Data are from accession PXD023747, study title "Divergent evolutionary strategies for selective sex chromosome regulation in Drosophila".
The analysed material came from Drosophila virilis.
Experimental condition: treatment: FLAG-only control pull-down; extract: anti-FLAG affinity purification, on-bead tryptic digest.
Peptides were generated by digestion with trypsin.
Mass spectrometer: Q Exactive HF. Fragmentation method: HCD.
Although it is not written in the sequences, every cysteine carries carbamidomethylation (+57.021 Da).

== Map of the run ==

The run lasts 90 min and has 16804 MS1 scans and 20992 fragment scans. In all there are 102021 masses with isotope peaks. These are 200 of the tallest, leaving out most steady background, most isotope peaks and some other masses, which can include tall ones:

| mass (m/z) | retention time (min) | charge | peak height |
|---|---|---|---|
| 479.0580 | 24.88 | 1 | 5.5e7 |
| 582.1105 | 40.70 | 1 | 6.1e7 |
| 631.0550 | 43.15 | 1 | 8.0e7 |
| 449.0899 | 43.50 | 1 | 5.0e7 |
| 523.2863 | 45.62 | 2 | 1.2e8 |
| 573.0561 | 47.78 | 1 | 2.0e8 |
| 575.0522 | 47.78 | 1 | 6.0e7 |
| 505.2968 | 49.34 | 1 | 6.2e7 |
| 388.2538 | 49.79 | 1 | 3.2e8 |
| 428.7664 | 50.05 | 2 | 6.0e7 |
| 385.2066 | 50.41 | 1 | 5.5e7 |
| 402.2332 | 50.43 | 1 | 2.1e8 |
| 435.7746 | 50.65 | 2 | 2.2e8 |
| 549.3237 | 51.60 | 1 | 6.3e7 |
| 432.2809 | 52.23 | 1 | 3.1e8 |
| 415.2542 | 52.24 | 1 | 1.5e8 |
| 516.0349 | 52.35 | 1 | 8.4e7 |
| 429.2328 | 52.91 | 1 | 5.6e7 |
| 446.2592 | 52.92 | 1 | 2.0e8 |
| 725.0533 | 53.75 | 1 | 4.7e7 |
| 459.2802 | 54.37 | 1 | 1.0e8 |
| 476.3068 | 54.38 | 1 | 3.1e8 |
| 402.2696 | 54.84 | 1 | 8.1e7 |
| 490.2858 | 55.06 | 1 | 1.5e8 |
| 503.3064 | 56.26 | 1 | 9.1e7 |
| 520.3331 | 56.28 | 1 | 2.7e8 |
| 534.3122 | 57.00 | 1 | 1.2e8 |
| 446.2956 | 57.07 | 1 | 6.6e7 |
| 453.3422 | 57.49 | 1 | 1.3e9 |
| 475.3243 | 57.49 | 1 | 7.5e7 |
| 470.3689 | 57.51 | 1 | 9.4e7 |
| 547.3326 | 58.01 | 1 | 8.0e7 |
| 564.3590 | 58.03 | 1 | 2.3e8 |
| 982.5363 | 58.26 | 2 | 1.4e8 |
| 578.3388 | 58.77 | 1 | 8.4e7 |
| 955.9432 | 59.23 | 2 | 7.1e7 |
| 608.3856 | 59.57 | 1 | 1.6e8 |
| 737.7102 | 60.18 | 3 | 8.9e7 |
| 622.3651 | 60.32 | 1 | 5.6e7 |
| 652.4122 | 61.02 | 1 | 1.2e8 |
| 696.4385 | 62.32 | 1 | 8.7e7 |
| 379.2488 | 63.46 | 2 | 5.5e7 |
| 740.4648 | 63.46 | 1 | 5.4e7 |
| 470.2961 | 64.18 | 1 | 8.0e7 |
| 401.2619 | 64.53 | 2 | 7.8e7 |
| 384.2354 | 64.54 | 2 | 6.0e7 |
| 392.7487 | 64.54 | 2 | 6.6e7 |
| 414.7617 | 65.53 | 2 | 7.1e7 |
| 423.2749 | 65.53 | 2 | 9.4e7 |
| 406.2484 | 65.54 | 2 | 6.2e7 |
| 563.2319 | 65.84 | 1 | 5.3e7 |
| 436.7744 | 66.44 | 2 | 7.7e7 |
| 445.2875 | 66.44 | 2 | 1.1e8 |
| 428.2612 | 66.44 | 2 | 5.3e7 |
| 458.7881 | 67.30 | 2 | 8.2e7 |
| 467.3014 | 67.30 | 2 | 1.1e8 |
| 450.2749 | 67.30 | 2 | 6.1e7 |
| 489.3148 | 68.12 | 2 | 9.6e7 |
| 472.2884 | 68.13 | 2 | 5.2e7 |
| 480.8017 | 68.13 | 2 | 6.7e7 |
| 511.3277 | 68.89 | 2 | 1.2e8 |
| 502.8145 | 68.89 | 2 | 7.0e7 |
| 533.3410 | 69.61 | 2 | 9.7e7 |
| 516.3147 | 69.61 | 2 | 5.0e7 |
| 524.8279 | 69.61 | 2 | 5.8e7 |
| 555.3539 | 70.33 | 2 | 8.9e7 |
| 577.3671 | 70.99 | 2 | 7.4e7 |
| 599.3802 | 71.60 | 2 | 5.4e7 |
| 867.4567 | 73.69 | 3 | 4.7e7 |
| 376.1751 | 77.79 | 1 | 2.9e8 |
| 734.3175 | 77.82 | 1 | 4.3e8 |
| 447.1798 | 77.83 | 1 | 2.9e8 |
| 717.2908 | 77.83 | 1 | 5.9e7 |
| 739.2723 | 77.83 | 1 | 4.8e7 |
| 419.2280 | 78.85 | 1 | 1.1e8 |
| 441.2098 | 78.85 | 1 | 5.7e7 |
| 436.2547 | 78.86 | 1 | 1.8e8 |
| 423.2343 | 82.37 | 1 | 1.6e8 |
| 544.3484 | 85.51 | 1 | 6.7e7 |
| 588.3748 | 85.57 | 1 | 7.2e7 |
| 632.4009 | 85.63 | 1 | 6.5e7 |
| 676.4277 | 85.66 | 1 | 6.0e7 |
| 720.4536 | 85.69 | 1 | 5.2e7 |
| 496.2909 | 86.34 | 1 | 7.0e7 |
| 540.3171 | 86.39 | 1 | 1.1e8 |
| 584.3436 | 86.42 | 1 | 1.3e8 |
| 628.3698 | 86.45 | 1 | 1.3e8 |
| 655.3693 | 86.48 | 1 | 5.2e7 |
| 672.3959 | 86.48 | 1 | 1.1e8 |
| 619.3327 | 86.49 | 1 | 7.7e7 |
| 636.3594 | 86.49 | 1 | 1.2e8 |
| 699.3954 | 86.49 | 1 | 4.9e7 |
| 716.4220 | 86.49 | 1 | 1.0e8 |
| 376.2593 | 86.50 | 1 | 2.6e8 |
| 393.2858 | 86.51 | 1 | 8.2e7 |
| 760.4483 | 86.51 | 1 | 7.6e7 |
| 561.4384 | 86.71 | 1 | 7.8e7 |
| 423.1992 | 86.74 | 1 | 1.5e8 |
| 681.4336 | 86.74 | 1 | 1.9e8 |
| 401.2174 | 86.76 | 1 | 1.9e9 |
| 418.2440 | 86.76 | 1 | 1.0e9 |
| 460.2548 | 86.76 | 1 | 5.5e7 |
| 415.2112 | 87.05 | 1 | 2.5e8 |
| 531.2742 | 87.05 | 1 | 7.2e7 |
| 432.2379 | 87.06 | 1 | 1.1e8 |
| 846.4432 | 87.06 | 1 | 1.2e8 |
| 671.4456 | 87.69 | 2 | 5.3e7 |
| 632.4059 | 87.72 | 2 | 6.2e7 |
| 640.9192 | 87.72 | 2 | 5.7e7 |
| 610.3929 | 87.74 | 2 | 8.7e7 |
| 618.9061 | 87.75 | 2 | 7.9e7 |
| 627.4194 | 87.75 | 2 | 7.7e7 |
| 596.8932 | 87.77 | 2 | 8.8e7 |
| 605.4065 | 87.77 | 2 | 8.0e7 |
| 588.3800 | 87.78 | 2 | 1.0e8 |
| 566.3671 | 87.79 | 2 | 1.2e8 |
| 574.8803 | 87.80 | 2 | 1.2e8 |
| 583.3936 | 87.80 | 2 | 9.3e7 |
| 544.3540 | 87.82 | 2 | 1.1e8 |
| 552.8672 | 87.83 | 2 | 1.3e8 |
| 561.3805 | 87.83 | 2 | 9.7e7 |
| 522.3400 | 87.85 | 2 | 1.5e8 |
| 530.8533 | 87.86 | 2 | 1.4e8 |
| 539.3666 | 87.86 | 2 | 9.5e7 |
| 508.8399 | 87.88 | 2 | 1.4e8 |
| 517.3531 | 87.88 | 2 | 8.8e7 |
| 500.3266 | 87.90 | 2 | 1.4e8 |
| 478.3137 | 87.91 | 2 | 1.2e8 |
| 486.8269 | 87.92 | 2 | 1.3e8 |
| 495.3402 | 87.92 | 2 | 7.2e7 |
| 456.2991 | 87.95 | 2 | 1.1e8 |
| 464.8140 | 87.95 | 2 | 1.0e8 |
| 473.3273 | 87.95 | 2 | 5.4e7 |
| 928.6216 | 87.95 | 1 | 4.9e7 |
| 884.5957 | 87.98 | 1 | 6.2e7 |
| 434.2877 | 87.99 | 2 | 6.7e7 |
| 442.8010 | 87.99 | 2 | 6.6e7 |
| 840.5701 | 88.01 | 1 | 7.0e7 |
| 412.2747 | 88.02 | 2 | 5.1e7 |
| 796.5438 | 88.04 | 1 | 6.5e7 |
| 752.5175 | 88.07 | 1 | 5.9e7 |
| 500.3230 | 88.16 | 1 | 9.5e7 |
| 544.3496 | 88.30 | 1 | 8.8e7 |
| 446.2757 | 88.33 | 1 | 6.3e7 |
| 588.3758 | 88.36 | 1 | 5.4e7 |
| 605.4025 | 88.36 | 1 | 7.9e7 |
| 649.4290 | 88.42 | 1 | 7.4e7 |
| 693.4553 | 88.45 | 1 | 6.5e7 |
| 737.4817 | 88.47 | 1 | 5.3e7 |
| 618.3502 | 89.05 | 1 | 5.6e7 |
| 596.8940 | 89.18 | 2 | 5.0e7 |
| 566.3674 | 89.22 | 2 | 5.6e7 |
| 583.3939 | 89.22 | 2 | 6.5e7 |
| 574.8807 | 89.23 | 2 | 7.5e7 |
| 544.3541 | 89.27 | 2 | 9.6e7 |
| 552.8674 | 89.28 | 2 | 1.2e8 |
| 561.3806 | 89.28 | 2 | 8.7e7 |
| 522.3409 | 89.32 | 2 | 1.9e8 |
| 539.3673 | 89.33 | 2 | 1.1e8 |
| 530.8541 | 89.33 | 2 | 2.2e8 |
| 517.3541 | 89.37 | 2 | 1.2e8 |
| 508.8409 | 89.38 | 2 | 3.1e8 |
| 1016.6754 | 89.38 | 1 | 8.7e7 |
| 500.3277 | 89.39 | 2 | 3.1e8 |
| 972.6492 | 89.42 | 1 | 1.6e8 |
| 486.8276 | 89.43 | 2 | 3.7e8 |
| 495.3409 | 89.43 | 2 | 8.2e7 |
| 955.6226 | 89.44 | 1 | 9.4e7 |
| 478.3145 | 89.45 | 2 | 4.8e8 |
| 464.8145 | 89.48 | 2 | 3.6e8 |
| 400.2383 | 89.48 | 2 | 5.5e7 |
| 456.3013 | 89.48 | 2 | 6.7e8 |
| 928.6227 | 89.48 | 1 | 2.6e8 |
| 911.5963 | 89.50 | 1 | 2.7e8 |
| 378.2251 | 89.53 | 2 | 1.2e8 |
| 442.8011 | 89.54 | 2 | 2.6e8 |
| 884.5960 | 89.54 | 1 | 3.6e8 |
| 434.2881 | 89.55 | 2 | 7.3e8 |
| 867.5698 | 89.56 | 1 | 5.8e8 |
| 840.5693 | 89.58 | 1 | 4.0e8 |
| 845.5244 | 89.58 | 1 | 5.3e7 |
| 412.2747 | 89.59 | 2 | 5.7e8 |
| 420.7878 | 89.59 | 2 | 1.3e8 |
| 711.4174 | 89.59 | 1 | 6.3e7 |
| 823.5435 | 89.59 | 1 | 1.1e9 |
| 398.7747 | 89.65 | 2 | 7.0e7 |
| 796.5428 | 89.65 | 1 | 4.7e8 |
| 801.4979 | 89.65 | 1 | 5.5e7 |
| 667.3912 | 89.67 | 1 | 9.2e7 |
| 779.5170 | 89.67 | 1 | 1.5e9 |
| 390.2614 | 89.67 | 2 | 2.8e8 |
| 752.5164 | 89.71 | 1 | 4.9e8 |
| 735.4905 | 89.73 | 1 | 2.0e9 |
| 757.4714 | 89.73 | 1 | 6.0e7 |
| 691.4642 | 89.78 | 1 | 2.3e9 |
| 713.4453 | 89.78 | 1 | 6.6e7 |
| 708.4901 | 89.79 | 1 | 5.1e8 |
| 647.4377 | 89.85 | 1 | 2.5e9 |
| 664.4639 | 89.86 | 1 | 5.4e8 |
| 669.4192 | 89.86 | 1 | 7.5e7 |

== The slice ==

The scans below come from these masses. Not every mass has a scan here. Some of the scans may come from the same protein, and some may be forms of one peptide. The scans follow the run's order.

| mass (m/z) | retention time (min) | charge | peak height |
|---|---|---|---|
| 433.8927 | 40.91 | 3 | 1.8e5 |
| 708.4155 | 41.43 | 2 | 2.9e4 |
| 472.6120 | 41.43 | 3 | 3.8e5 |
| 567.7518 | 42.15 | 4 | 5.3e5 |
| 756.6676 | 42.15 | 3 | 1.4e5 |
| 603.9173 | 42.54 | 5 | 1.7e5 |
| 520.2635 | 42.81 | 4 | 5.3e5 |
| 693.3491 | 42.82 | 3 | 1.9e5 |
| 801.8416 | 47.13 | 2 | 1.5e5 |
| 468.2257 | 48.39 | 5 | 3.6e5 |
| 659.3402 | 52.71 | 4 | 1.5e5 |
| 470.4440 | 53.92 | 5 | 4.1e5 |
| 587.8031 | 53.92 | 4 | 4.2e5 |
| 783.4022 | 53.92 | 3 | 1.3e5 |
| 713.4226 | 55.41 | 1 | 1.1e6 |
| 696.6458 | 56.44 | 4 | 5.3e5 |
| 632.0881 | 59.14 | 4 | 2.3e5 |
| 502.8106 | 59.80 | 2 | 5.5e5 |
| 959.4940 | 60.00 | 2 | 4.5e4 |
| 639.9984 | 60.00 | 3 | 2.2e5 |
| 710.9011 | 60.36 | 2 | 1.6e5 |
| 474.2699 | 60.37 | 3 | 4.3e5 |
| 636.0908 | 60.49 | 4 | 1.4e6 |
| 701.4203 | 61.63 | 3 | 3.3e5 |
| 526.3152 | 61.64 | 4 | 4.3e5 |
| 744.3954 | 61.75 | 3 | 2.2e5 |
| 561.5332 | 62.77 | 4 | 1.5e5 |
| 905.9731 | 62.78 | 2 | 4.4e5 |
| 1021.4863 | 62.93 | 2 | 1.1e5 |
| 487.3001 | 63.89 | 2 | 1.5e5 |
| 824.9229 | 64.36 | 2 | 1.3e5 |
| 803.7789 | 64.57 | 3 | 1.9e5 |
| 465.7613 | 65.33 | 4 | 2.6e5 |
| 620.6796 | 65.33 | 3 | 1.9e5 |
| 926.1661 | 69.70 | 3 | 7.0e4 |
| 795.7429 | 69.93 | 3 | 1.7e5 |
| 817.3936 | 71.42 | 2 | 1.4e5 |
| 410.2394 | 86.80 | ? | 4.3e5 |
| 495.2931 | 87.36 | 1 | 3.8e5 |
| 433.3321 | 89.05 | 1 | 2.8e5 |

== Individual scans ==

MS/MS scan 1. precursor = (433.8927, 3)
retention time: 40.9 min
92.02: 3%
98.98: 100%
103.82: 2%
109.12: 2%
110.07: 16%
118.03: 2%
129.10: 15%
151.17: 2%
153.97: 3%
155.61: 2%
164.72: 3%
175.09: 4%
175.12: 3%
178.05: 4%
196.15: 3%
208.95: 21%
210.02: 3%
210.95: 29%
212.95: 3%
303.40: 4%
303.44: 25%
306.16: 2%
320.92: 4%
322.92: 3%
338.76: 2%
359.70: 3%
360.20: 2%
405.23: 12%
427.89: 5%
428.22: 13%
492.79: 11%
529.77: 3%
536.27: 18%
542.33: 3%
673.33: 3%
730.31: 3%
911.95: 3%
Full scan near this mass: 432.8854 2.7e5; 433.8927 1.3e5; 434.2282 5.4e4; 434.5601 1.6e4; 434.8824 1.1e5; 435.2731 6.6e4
Annotated peaks: 110.07 is H immonium | 175.12 is y1 | 306.16 is y2 | 405.23 is y3 | 427.89 is parent-H2O+++ | 428.22 is parent-NH3+++ | 529.77 is y8++ | 536.27 is y4 | 673.33 is y5
Top hit: QLKEQHMVMR
Conf.: 0.99

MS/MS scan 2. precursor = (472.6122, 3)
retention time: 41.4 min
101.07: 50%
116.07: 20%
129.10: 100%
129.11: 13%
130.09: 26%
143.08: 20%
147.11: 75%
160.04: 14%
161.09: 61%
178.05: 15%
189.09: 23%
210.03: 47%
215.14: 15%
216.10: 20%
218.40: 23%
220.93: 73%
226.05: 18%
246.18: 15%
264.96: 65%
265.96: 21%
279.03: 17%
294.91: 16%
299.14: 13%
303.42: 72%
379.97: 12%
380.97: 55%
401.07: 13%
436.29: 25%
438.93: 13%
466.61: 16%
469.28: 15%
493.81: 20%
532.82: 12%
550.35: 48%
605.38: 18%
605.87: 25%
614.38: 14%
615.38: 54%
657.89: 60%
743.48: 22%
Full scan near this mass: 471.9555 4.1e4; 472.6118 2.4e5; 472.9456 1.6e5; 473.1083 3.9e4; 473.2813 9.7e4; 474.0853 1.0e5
Annotated peaks: 101.07 is Q immonium | 129.10 is y1-H2O | 130.09 is y1-NH3 | 147.11 is y1 | 161.09 is a2 | 189.09 is b2 | 216.10 is SQ internal | 246.18 is y2 | 299.14 is b3-H2O | 436.29 is y8++ | 438.93 is y12+++ | 466.61 is parent-H2O+++ | 493.81 is y9++ | 550.35 is y10++ | 614.38 is y11++ | 615.38 is y6 | 657.89 is y12++ | 743.48 is y7
Top hit: TSQLDKKGAQLVK
Conf.: 0.99

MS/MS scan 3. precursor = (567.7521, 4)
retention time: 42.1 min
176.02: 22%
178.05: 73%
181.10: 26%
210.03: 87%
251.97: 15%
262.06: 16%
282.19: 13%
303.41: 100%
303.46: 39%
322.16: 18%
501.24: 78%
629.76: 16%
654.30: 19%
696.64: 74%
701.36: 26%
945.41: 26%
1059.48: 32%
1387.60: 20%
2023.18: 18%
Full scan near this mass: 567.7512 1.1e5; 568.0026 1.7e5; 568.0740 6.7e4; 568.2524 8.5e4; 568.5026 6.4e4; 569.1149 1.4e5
Annotated peaks: 501.24 is y3 | 701.36 is y5 | 945.41 is y7 | 1059.48 is y8
Top hit: YQQQSHYHHNDETVYYR
Conf.: 0.90

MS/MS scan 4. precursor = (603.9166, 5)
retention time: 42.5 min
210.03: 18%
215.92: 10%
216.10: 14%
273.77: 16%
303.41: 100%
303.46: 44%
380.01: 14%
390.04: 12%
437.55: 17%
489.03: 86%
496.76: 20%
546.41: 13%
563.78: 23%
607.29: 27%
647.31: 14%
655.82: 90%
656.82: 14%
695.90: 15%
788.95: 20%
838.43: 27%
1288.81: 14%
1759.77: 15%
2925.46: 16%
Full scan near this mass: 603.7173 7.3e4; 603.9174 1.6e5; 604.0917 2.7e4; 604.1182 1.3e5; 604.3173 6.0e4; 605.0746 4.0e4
Annotated peaks: 437.55 is y12+++ | 563.78 is y10++ | 607.29 is y11++ | 647.31 is y12-NH3++ | 655.82 is y12++ | 788.95 is b15++ | 838.43 is y7
Top hit: SVSQKPVEKPKPAAEQPSSNSETTGFKR picked at isotope +1
Conf.: 0.60

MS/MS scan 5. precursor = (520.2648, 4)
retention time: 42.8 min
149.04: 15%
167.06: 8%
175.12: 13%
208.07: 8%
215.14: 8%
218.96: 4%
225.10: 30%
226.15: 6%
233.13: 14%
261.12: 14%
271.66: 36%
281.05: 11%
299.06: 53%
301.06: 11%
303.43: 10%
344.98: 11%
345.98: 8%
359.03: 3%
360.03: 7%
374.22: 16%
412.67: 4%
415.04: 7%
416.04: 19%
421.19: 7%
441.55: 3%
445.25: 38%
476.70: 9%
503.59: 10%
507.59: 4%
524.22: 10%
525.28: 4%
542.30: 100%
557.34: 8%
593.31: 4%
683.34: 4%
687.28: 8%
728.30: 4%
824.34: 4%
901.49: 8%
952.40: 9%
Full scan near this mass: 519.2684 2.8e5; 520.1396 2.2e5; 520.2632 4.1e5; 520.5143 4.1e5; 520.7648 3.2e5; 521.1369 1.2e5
Annotated peaks: 175.12 is y1 | 225.10 is b2 | 226.15 is PK internal | 233.13 is PY-CO internal | 261.12 is PY internal | 271.66 is y5++ | 374.22 is y3 | 412.67 is b7++ | 445.25 is y4 | 476.70 is b8++ | 524.22 is b5 | 542.30 is y5 | 687.28 is b6 | 824.34 is b7 | 901.49 is y8 | 952.40 is b8
Top hit: SHNNAYHQPKPYVPAAQR
Conf.: 0.99

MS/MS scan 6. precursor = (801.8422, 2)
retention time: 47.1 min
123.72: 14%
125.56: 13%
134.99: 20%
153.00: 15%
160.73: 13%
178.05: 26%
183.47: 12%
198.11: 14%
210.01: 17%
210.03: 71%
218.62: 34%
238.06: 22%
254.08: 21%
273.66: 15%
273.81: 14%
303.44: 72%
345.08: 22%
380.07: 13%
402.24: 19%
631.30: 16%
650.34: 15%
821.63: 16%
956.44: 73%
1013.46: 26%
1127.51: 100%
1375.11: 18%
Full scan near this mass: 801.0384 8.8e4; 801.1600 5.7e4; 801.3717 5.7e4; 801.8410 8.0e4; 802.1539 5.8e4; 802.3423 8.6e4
Annotated peaks: 345.08 is b3-H2O | 631.30 is y7 | 956.44 is y12 | 1013.46 is y13 | 1127.51 is y15
Top hit: DCSLGGGPGGGGPGGGGMR
Conf.: 0.60

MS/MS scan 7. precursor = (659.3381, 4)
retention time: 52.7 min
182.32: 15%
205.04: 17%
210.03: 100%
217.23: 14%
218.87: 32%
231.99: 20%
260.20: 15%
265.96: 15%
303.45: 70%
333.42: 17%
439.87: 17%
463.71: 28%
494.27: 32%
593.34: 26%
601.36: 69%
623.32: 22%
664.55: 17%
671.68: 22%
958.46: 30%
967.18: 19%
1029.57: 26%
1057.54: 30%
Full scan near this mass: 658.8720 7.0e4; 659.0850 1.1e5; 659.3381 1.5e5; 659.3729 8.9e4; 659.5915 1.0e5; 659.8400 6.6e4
Annotated peaks: 463.71 is b8++ | 494.27 is y4 | 593.34 is y5 | 623.32 is y11++ | 1057.54 is y19++
Top hit: ERHPGSFDIVHIKDSQGHVFATR picked at isotope +1
Conf.: 0.60

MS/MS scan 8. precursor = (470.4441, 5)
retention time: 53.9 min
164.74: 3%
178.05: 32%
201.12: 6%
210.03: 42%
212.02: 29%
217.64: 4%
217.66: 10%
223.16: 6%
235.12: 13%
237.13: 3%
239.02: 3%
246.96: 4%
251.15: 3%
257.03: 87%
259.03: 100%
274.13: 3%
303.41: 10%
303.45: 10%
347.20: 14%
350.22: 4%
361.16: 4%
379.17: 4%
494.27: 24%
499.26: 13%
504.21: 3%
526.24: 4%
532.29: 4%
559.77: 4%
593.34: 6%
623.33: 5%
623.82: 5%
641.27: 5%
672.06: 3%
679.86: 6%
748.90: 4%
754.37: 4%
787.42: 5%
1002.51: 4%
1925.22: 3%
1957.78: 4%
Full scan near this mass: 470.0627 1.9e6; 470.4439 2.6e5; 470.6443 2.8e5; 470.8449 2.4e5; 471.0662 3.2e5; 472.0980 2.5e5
Annotated peaks: 235.12 is b2 | 274.13 is b3-H2O | 347.20 is y3 | 350.22 is IVH internal | 361.16 is b4-H2O | 379.17 is b4 | 494.27 is y4 | 499.26 is y13+++ | 504.21 is PGSFD internal | 526.24 is b5 | 532.29 is y14+++ | 593.34 is y5 | 641.27 is b6 | 679.86 is y12++ | 787.42 is y7 | 1002.51 is y9
Top hit: HPGSFDIVHIKDSQGHVFATR
Conf.: 0.99

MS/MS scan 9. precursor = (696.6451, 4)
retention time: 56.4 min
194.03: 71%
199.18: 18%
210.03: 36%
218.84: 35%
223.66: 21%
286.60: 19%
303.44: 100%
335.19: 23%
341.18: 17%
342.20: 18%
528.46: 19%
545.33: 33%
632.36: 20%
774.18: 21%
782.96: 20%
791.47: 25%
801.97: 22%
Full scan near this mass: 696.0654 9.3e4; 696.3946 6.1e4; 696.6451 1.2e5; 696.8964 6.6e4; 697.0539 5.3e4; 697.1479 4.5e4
Annotated peaks: 199.18 is a2 | 335.19 is y3 | 341.18 is PAAT internal | 342.20 is b3 | 545.33 is y5 | 632.36 is y6 | 782.96 is b15-NH3++ | 791.47 is b15++
Top hit: IIDIKTQTTVKPAATVIDNQSPITSK picked at isotope +1
Conf.: 0.60

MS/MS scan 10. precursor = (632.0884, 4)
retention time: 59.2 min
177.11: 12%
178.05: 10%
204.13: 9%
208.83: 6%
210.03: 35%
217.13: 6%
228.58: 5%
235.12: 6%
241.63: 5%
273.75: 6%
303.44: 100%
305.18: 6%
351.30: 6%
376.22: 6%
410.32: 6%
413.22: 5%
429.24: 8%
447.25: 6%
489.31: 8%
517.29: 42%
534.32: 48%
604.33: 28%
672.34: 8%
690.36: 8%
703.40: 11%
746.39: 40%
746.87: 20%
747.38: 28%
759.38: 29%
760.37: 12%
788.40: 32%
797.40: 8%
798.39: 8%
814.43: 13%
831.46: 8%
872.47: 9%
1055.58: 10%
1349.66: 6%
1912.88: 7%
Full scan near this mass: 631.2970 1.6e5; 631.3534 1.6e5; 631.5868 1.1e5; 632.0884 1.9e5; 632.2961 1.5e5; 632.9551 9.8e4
Annotated peaks: 204.13 is y2 | 305.18 is y3 | 376.22 is y4 | 413.22 is b7-H2O++ | 489.31 is y5 | 517.29 is b4-NH3 | 604.33 is y6 | 703.40 is y7 | 746.39 is b6 | 746.87 is b13++ | 788.40 is b14-H2O++ | 797.40 is b14++ | 814.43 is y8-NH3 | 831.46 is y8 | 1055.58 is b9
Top hit: TIRYPDPLVHANDTVQVDIATGK picked at isotope +2
Conf.: 0.99

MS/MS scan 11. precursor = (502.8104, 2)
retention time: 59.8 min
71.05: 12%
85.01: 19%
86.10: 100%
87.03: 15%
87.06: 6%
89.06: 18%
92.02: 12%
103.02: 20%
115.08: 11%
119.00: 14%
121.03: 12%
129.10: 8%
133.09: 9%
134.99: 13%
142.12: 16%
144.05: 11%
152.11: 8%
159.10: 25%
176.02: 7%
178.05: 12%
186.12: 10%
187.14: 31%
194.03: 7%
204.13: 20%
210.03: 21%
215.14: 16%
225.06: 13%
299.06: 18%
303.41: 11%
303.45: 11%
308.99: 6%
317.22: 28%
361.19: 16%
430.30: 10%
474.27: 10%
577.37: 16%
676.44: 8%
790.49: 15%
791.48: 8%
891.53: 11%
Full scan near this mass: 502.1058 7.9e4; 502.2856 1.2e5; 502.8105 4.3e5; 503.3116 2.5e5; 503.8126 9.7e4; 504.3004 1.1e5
Annotated peaks: 86.10 is L/I immonium | 87.06 is N immonium | 129.10 is y1-H2O | 186.12 is y2-H2O | 187.14 is a2 | 204.13 is y2 | 215.14 is b2 | 317.22 is y3 | 361.19 is NVF internal | 430.30 is y4 | 474.27 is NVFI internal | 577.37 is y5 | 676.44 is y6 | 790.49 is y7 | 891.53 is y8
Top hit: LTNVFIIGK
Conf.: 0.99

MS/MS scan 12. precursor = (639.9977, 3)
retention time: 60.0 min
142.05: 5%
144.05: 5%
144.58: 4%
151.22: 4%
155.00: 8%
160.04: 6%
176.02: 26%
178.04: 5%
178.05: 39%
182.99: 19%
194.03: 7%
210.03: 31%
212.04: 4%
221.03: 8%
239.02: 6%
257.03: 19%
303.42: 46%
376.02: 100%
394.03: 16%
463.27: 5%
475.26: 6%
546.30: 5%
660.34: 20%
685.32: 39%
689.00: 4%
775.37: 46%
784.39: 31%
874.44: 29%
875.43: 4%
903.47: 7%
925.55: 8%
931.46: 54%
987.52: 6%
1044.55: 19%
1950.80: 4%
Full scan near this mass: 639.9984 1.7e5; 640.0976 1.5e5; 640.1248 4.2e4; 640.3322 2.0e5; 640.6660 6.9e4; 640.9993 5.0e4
Annotated peaks: 475.26 is y4 | 546.30 is y5 | 660.34 is y6 | 685.32 is b6 | 775.37 is y7 | 784.39 is b7 | 874.44 is y8 | 903.47 is a8 | 931.46 is b8 | 987.52 is y9 | 1044.55 is b9
Top hit: NREGLDVFIVDNANVSR
Conf.: 0.99

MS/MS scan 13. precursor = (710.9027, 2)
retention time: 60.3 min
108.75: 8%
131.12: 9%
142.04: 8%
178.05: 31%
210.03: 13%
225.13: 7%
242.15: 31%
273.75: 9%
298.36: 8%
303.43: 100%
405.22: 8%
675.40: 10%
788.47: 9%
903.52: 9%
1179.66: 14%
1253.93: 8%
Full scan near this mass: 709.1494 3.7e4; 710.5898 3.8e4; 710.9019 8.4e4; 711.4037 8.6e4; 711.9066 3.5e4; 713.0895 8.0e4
Annotated peaks: 225.13 is b2-NH3 | 242.15 is b2 | 405.22 is b3 | 675.40 is y6 | 788.47 is y7 | 903.52 is y8 | 1179.66 is y10
Top hit: LQYLDLGFAKPR
Conf.: 0.90

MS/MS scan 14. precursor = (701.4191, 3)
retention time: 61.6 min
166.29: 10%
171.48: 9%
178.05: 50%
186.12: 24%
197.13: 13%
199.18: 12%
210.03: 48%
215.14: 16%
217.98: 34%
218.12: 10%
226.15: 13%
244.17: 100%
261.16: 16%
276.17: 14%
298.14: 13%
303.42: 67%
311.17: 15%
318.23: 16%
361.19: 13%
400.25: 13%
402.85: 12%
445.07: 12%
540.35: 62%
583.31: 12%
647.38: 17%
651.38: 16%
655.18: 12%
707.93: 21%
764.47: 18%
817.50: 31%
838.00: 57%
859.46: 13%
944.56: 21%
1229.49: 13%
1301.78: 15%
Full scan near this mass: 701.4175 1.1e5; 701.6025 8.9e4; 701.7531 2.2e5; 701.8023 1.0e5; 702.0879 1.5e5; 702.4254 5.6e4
Annotated peaks: 197.13 is b2-H2O | 215.14 is b2 | 226.15 is y2-H2O | 244.17 is y2 | 311.17 is b3-H2O | 361.19 is NVF internal | 651.38 is y12++ | 707.93 is y13++ | 764.47 is y14++ | 817.50 is y7 | 838.00 is y15++ | 944.56 is y17++ | 1301.78 is y12
Top hit: LTNVFIIGKGNKPYISLPK
Conf.: 0.90

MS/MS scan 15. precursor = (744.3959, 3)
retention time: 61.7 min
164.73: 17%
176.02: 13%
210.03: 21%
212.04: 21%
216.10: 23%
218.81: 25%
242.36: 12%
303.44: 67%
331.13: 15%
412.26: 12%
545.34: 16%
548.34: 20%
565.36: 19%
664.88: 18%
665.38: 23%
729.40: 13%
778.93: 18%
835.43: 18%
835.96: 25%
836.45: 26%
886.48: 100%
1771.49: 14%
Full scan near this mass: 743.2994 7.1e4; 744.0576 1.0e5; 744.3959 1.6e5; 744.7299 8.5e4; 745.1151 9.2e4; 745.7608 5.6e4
Annotated peaks: 216.10 is b2 | 331.13 is b3 | 664.88 is y11++ | 665.38 is y11++ isotope | 729.40 is y12++ | 778.93 is y13++ | 835.43 is y6 | 835.96 is y14++ | 886.48 is y15++
Top hit: TNDKTNVEPLLVAPFEMRR picked at isotope +1
Conf.: 0.90

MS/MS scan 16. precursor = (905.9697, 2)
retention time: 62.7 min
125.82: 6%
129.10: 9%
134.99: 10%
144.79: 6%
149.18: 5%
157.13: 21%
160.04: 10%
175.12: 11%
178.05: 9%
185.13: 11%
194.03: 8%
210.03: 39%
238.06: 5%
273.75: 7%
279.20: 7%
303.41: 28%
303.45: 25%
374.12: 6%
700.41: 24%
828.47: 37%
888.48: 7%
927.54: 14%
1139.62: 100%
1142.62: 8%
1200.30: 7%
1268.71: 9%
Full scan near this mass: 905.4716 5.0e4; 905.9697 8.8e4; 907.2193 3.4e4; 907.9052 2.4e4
Annotated peaks: no assignments
Top hit: none found

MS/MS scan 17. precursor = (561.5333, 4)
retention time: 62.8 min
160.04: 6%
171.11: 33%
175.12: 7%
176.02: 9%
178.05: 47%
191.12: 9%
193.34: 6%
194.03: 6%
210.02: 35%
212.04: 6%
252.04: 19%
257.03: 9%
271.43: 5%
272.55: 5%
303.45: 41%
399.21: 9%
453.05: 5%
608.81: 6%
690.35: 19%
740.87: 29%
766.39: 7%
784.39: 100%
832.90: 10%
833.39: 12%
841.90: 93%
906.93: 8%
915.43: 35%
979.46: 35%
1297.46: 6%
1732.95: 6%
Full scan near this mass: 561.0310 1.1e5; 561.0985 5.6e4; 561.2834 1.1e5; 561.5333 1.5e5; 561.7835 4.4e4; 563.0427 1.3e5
Annotated peaks: 171.11 is b2 | 175.12 is y1 | 399.21 is y3 | 608.81 is y10++ | 690.35 is y11++ | 740.87 is y12++ | 784.39 is y13++ | 832.90 is y14-H2O++ | 833.39 is y14-NH3++ | 841.90 is y14++ | 906.93 is y15-NH3++ | 915.43 is y15++ | 979.46 is y17++
Top hit: GIIGAFDSTYARDFSQLHSR picked at isotope +2
Conf.: 0.99

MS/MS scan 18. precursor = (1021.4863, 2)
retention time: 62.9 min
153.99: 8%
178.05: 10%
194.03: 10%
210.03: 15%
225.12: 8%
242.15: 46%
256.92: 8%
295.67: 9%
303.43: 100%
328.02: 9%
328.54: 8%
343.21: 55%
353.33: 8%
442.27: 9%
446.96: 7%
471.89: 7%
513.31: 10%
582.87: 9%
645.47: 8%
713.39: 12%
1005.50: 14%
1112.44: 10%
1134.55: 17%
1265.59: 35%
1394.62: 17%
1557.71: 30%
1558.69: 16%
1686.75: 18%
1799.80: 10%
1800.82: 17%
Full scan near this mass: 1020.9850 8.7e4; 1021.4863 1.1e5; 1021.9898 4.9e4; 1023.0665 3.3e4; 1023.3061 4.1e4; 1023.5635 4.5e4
Annotated peaks: 225.12 is b2-NH3 | 242.15 is b2 | 343.21 is y3 | 442.27 is y4 | 513.31 is y5 | 713.39 is y7 | 1005.50 is y9 | 1134.55 is y10 | 1265.59 is y11 | 1394.62 is y12 | 1557.71 is y13 | 1686.75 is y14 | 1799.80 is y15 | 1800.82 is y15 isotope
Top hit: LQLEYEMEYEAEAVPAR picked at isotope +1
Conf.: 0.99

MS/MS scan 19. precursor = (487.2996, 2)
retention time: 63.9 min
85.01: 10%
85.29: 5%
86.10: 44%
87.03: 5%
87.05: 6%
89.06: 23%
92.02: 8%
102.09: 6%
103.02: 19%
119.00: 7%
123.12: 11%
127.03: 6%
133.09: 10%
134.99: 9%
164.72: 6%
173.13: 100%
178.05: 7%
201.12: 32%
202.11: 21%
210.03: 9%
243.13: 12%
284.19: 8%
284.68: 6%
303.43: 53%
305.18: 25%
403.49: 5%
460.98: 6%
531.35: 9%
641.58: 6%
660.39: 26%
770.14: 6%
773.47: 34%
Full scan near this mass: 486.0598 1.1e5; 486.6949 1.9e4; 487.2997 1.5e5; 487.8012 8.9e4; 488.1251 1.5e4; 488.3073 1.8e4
Annotated peaks: 86.10 is L/I immonium | 173.13 is a2 | 201.12 is b2 | 243.13 is LE internal | 305.18 is y3 | 531.35 is y5 | 660.39 is y6 | 773.47 is y7
Top hit: SLLELISAK
Conf.: 0.95

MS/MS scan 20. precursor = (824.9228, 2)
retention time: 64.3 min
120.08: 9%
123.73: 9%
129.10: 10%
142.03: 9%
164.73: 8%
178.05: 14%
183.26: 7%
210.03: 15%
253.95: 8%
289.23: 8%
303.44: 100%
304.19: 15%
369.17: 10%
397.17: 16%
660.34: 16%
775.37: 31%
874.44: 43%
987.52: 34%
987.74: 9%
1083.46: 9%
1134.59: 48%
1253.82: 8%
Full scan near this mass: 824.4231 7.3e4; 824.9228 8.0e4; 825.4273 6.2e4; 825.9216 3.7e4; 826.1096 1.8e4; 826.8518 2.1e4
Annotated peaks: 120.08 is F immonium | 397.17 is b4-H2O | 660.34 is y6 | 775.37 is y7 | 874.44 is y8 | 987.52 is y9 | 1134.59 is y10
Top hit: EGLDVFIVDNANVSR picked at isotope +1
Conf.: 0.90

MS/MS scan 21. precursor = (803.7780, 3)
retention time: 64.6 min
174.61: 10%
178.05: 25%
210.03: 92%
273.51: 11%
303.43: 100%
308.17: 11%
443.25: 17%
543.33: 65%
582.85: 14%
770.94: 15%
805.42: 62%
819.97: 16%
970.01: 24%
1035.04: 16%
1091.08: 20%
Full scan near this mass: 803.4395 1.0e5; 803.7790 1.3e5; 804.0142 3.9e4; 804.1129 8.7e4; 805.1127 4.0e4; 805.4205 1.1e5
Annotated peaks: 443.25 is y8++ | 543.33 is y5 | 819.97 is y15++ | 1091.08 is y20++
Top hit: KVIENADVVLEVVDARDPLGTR picked at isotope +1
Conf.: 0.60

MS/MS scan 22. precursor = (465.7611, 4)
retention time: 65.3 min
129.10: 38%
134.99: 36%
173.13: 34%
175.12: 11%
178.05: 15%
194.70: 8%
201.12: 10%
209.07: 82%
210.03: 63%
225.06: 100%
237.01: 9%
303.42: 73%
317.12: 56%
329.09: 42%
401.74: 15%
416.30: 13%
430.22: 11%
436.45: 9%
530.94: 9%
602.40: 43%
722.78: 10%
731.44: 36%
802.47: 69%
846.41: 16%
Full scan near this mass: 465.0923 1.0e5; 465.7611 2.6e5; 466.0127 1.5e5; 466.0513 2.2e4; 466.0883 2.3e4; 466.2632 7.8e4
Annotated peaks: 129.10 is a2 | 175.12 is y1 | 401.74 is y7++ | 416.30 is y3 | 602.40 is y5 | 731.44 is y6 | 802.47 is y7
Top hit: VGDVKDPFSIAESVLKR
Conf.: 0.90

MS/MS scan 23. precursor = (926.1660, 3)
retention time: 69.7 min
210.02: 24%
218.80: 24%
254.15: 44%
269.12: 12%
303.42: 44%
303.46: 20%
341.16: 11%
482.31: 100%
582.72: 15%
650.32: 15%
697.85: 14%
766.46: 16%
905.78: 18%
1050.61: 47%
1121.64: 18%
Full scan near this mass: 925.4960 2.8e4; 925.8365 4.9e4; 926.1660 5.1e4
Annotated peaks: 482.31 is y4 | 766.46 is y8 | 1050.61 is y12 | 1121.64 is y13
Top hit: NAGLGNAGGGIMANTIVAAAGGGIGGAVPPIR picked at isotope +2
Conf.: 0.60

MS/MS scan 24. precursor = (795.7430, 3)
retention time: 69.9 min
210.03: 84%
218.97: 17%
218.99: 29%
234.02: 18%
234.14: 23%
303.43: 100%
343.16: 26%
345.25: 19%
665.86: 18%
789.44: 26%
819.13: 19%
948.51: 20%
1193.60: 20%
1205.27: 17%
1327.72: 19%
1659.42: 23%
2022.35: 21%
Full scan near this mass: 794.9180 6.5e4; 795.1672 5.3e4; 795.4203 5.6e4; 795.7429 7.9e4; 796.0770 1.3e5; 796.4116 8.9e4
Annotated peaks: 234.14 is y2 | 343.16 is b3 | 789.44 is y9 | 948.51 is y20++ | 1193.60 is y13
Top hit: (ac)-GKDFDAIGFAKDFAAGGISAAVSK
Conf.: 0.60

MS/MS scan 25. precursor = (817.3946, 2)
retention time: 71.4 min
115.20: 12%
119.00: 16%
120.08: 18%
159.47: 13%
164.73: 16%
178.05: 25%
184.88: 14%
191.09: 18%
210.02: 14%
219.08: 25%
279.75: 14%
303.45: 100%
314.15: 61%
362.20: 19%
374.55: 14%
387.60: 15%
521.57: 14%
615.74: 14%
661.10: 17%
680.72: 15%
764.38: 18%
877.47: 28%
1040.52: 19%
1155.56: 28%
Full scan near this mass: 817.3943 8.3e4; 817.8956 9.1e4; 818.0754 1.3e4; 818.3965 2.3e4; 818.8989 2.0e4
Annotated peaks: 120.08 is F immonium | 191.09 is a2 | 219.08 is b2 | 314.15 is b3-H2O | 362.20 is y3 | 764.38 is y7 | 877.47 is y8 | 1040.52 is y9 | 1155.56 is y10
Top hit: MSIFDYLESSVNTK
Conf.: 0.90

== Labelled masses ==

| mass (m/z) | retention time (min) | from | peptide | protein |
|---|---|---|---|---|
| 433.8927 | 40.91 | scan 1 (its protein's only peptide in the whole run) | QLKEQHMVMR | Translocon Sec61/SecY plug domain-containing protein (B4M9K3) (rests on one peptide) |
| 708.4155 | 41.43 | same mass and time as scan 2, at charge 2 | TSQLDKKGAQLVK | MYND-type domain-containing protein (B4LXS9) |
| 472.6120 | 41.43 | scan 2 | TSQLDKKGAQLVK | MYND-type domain-containing protein (B4LXS9) |
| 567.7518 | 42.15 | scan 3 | YQQQSHYHHNDETVYYR | K Homology domain-containing protein (B4LMZ1) |
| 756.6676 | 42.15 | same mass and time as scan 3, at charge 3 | YQQQSHYHHNDETVYYR | K Homology domain-containing protein (B4LMZ1) |
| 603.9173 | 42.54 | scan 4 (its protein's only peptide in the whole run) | SVSQKPVEKPKPAAEQPSSNSETTGFKR picked at isotope +1 (uncertain) | Uncharacterized protein, isoform A (B4LB61), if the peptide is right (rests on one peptide) |
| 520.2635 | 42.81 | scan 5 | SHNNAYHQPKPYVPAAQR | K Homology domain-containing protein (B4LMZ1) |
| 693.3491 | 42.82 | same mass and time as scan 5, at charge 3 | SHNNAYHQPKPYVPAAQR | K Homology domain-containing protein (B4LMZ1) |
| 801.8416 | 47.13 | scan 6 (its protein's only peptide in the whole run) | DCSLGGGPGGGGPGGGGMR (uncertain) | CCHC-type domain-containing protein (A0A0Q9W3E3), if the peptide is right (rests on one peptide) |
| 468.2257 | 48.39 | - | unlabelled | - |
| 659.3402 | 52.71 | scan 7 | ERHPGSFDIVHIKDSQGHVFATR picked at isotope +1 (uncertain) | 40S ribosomal protein S4 (B4LC10), if the peptide is right |
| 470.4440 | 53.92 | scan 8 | HPGSFDIVHIKDSQGHVFATR | 40S ribosomal protein S4 (B4LC10) |
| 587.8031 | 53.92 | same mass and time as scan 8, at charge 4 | HPGSFDIVHIKDSQGHVFATR | 40S ribosomal protein S4 (B4LC10) |
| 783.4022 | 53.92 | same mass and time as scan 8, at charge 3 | HPGSFDIVHIKDSQGHVFATR | 40S ribosomal protein S4 (B4LC10) |
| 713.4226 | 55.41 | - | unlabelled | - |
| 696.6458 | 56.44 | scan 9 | IIDIKTQTTVKPAATVIDNQSPITSK picked at isotope +1 (uncertain) | MYND-type domain-containing protein (B4LXS9), if the peptide is right |
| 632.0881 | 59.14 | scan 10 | TIRYPDPLVHANDTVQVDIATGK picked at isotope +2 | 40S ribosomal protein S4 (B4LC10) |
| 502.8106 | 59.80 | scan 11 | LTNVFIIGK | 40S ribosomal protein S4 (B4LC10) |
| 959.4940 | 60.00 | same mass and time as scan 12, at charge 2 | NREGLDVFIVDNANVSR | MYND-type domain-containing protein (B4LXS9) |
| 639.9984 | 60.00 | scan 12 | NREGLDVFIVDNANVSR | MYND-type domain-containing protein (B4LXS9) |
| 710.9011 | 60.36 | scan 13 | LQYLDLGFAKPR | MYND-type domain-containing protein (B4LXS9) |
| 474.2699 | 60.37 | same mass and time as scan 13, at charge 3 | LQYLDLGFAKPR | MYND-type domain-containing protein (B4LXS9) |
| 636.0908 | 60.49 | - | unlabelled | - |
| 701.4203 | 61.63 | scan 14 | LTNVFIIGKGNKPYISLPK | 40S ribosomal protein S4 (B4LC10) |
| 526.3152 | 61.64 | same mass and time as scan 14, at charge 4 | LTNVFIIGKGNKPYISLPK | 40S ribosomal protein S4 (B4LC10) |
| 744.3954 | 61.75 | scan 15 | TNDKTNVEPLLVAPFEMRR picked at isotope +1 | MYND-type domain-containing protein (B4LXS9) |
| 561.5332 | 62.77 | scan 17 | GIIGAFDSTYARDFSQLHSR picked at isotope +2 | MYND-type domain-containing protein (B4LXS9) |
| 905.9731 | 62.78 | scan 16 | unlabelled | - |
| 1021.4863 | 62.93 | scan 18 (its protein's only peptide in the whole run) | LQLEYEMEYEAEAVPAR picked at isotope +1 | Protein MAK16 homolog (B4MD95) (rests on one peptide) |
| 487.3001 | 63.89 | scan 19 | SLLELISAK | G-patch domain-containing protein (B4LCT3) |
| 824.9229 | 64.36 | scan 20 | EGLDVFIVDNANVSR picked at isotope +1 | MYND-type domain-containing protein (B4LXS9) |
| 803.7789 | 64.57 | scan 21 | KVIENADVVLEVVDARDPLGTR picked at isotope +1 (uncertain) | Guanine nucleotide-binding protein-like 3 homolog (B4M5J2), if the peptide is right |
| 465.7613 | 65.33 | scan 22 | VGDVKDPFSIAESVLKR | Guanine nucleotide-binding protein-like 3 homolog (B4M5J2) |
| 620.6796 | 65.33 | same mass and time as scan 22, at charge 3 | VGDVKDPFSIAESVLKR | Guanine nucleotide-binding protein-like 3 homolog (B4M5J2) |
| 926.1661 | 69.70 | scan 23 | NAGLGNAGGGIMANTIVAAAGGGIGGAVPPIR picked at isotope +2 (uncertain) | K Homology domain-containing protein (B4LMZ1), if the peptide is right |
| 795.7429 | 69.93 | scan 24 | (ac)-GKDFDAIGFAKDFAAGGISAAVSK (uncertain) | ADP/ATP translocase (B4M9X6), if the peptide is right |
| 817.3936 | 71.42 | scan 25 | MSIFDYLESSVNTK | G-patch domain-containing protein (B4LCT3) |
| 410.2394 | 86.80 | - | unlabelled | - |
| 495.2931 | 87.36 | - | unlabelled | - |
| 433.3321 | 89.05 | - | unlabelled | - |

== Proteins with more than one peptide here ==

- Scans 2, 12, 13, 15, 17 and 20: 6 peptides of MYND-type domain-containing protein (Dvir\GJ24407, B4LXS9). These scans cover residues 262-273, 400-412, 514-532 and 537-573 of its 703 residues. Scan 9 may belong here too.
- Scans 3 and 5: 2 peptides of K Homology domain-containing protein (Dvir\GJ22415, B4LMZ1). These scans cover residues 273-307 of its 382 residues. Scan 23 may belong here too.
- Scans 8, 10, 11 and 14: 4 peptides of 40S ribosomal protein S4 (Dvir\GJ13462, B4LC10). These scans cover residues 146-168 and 201-240 of its 261 residues. Scan 7 may belong here too.
- Scans 19 and 25: 2 peptides of G-patch domain-containing protein (Dvir\GJ11250, B4LCT3). These scans cover residues 434-442 and 631-644 of its 968 residues.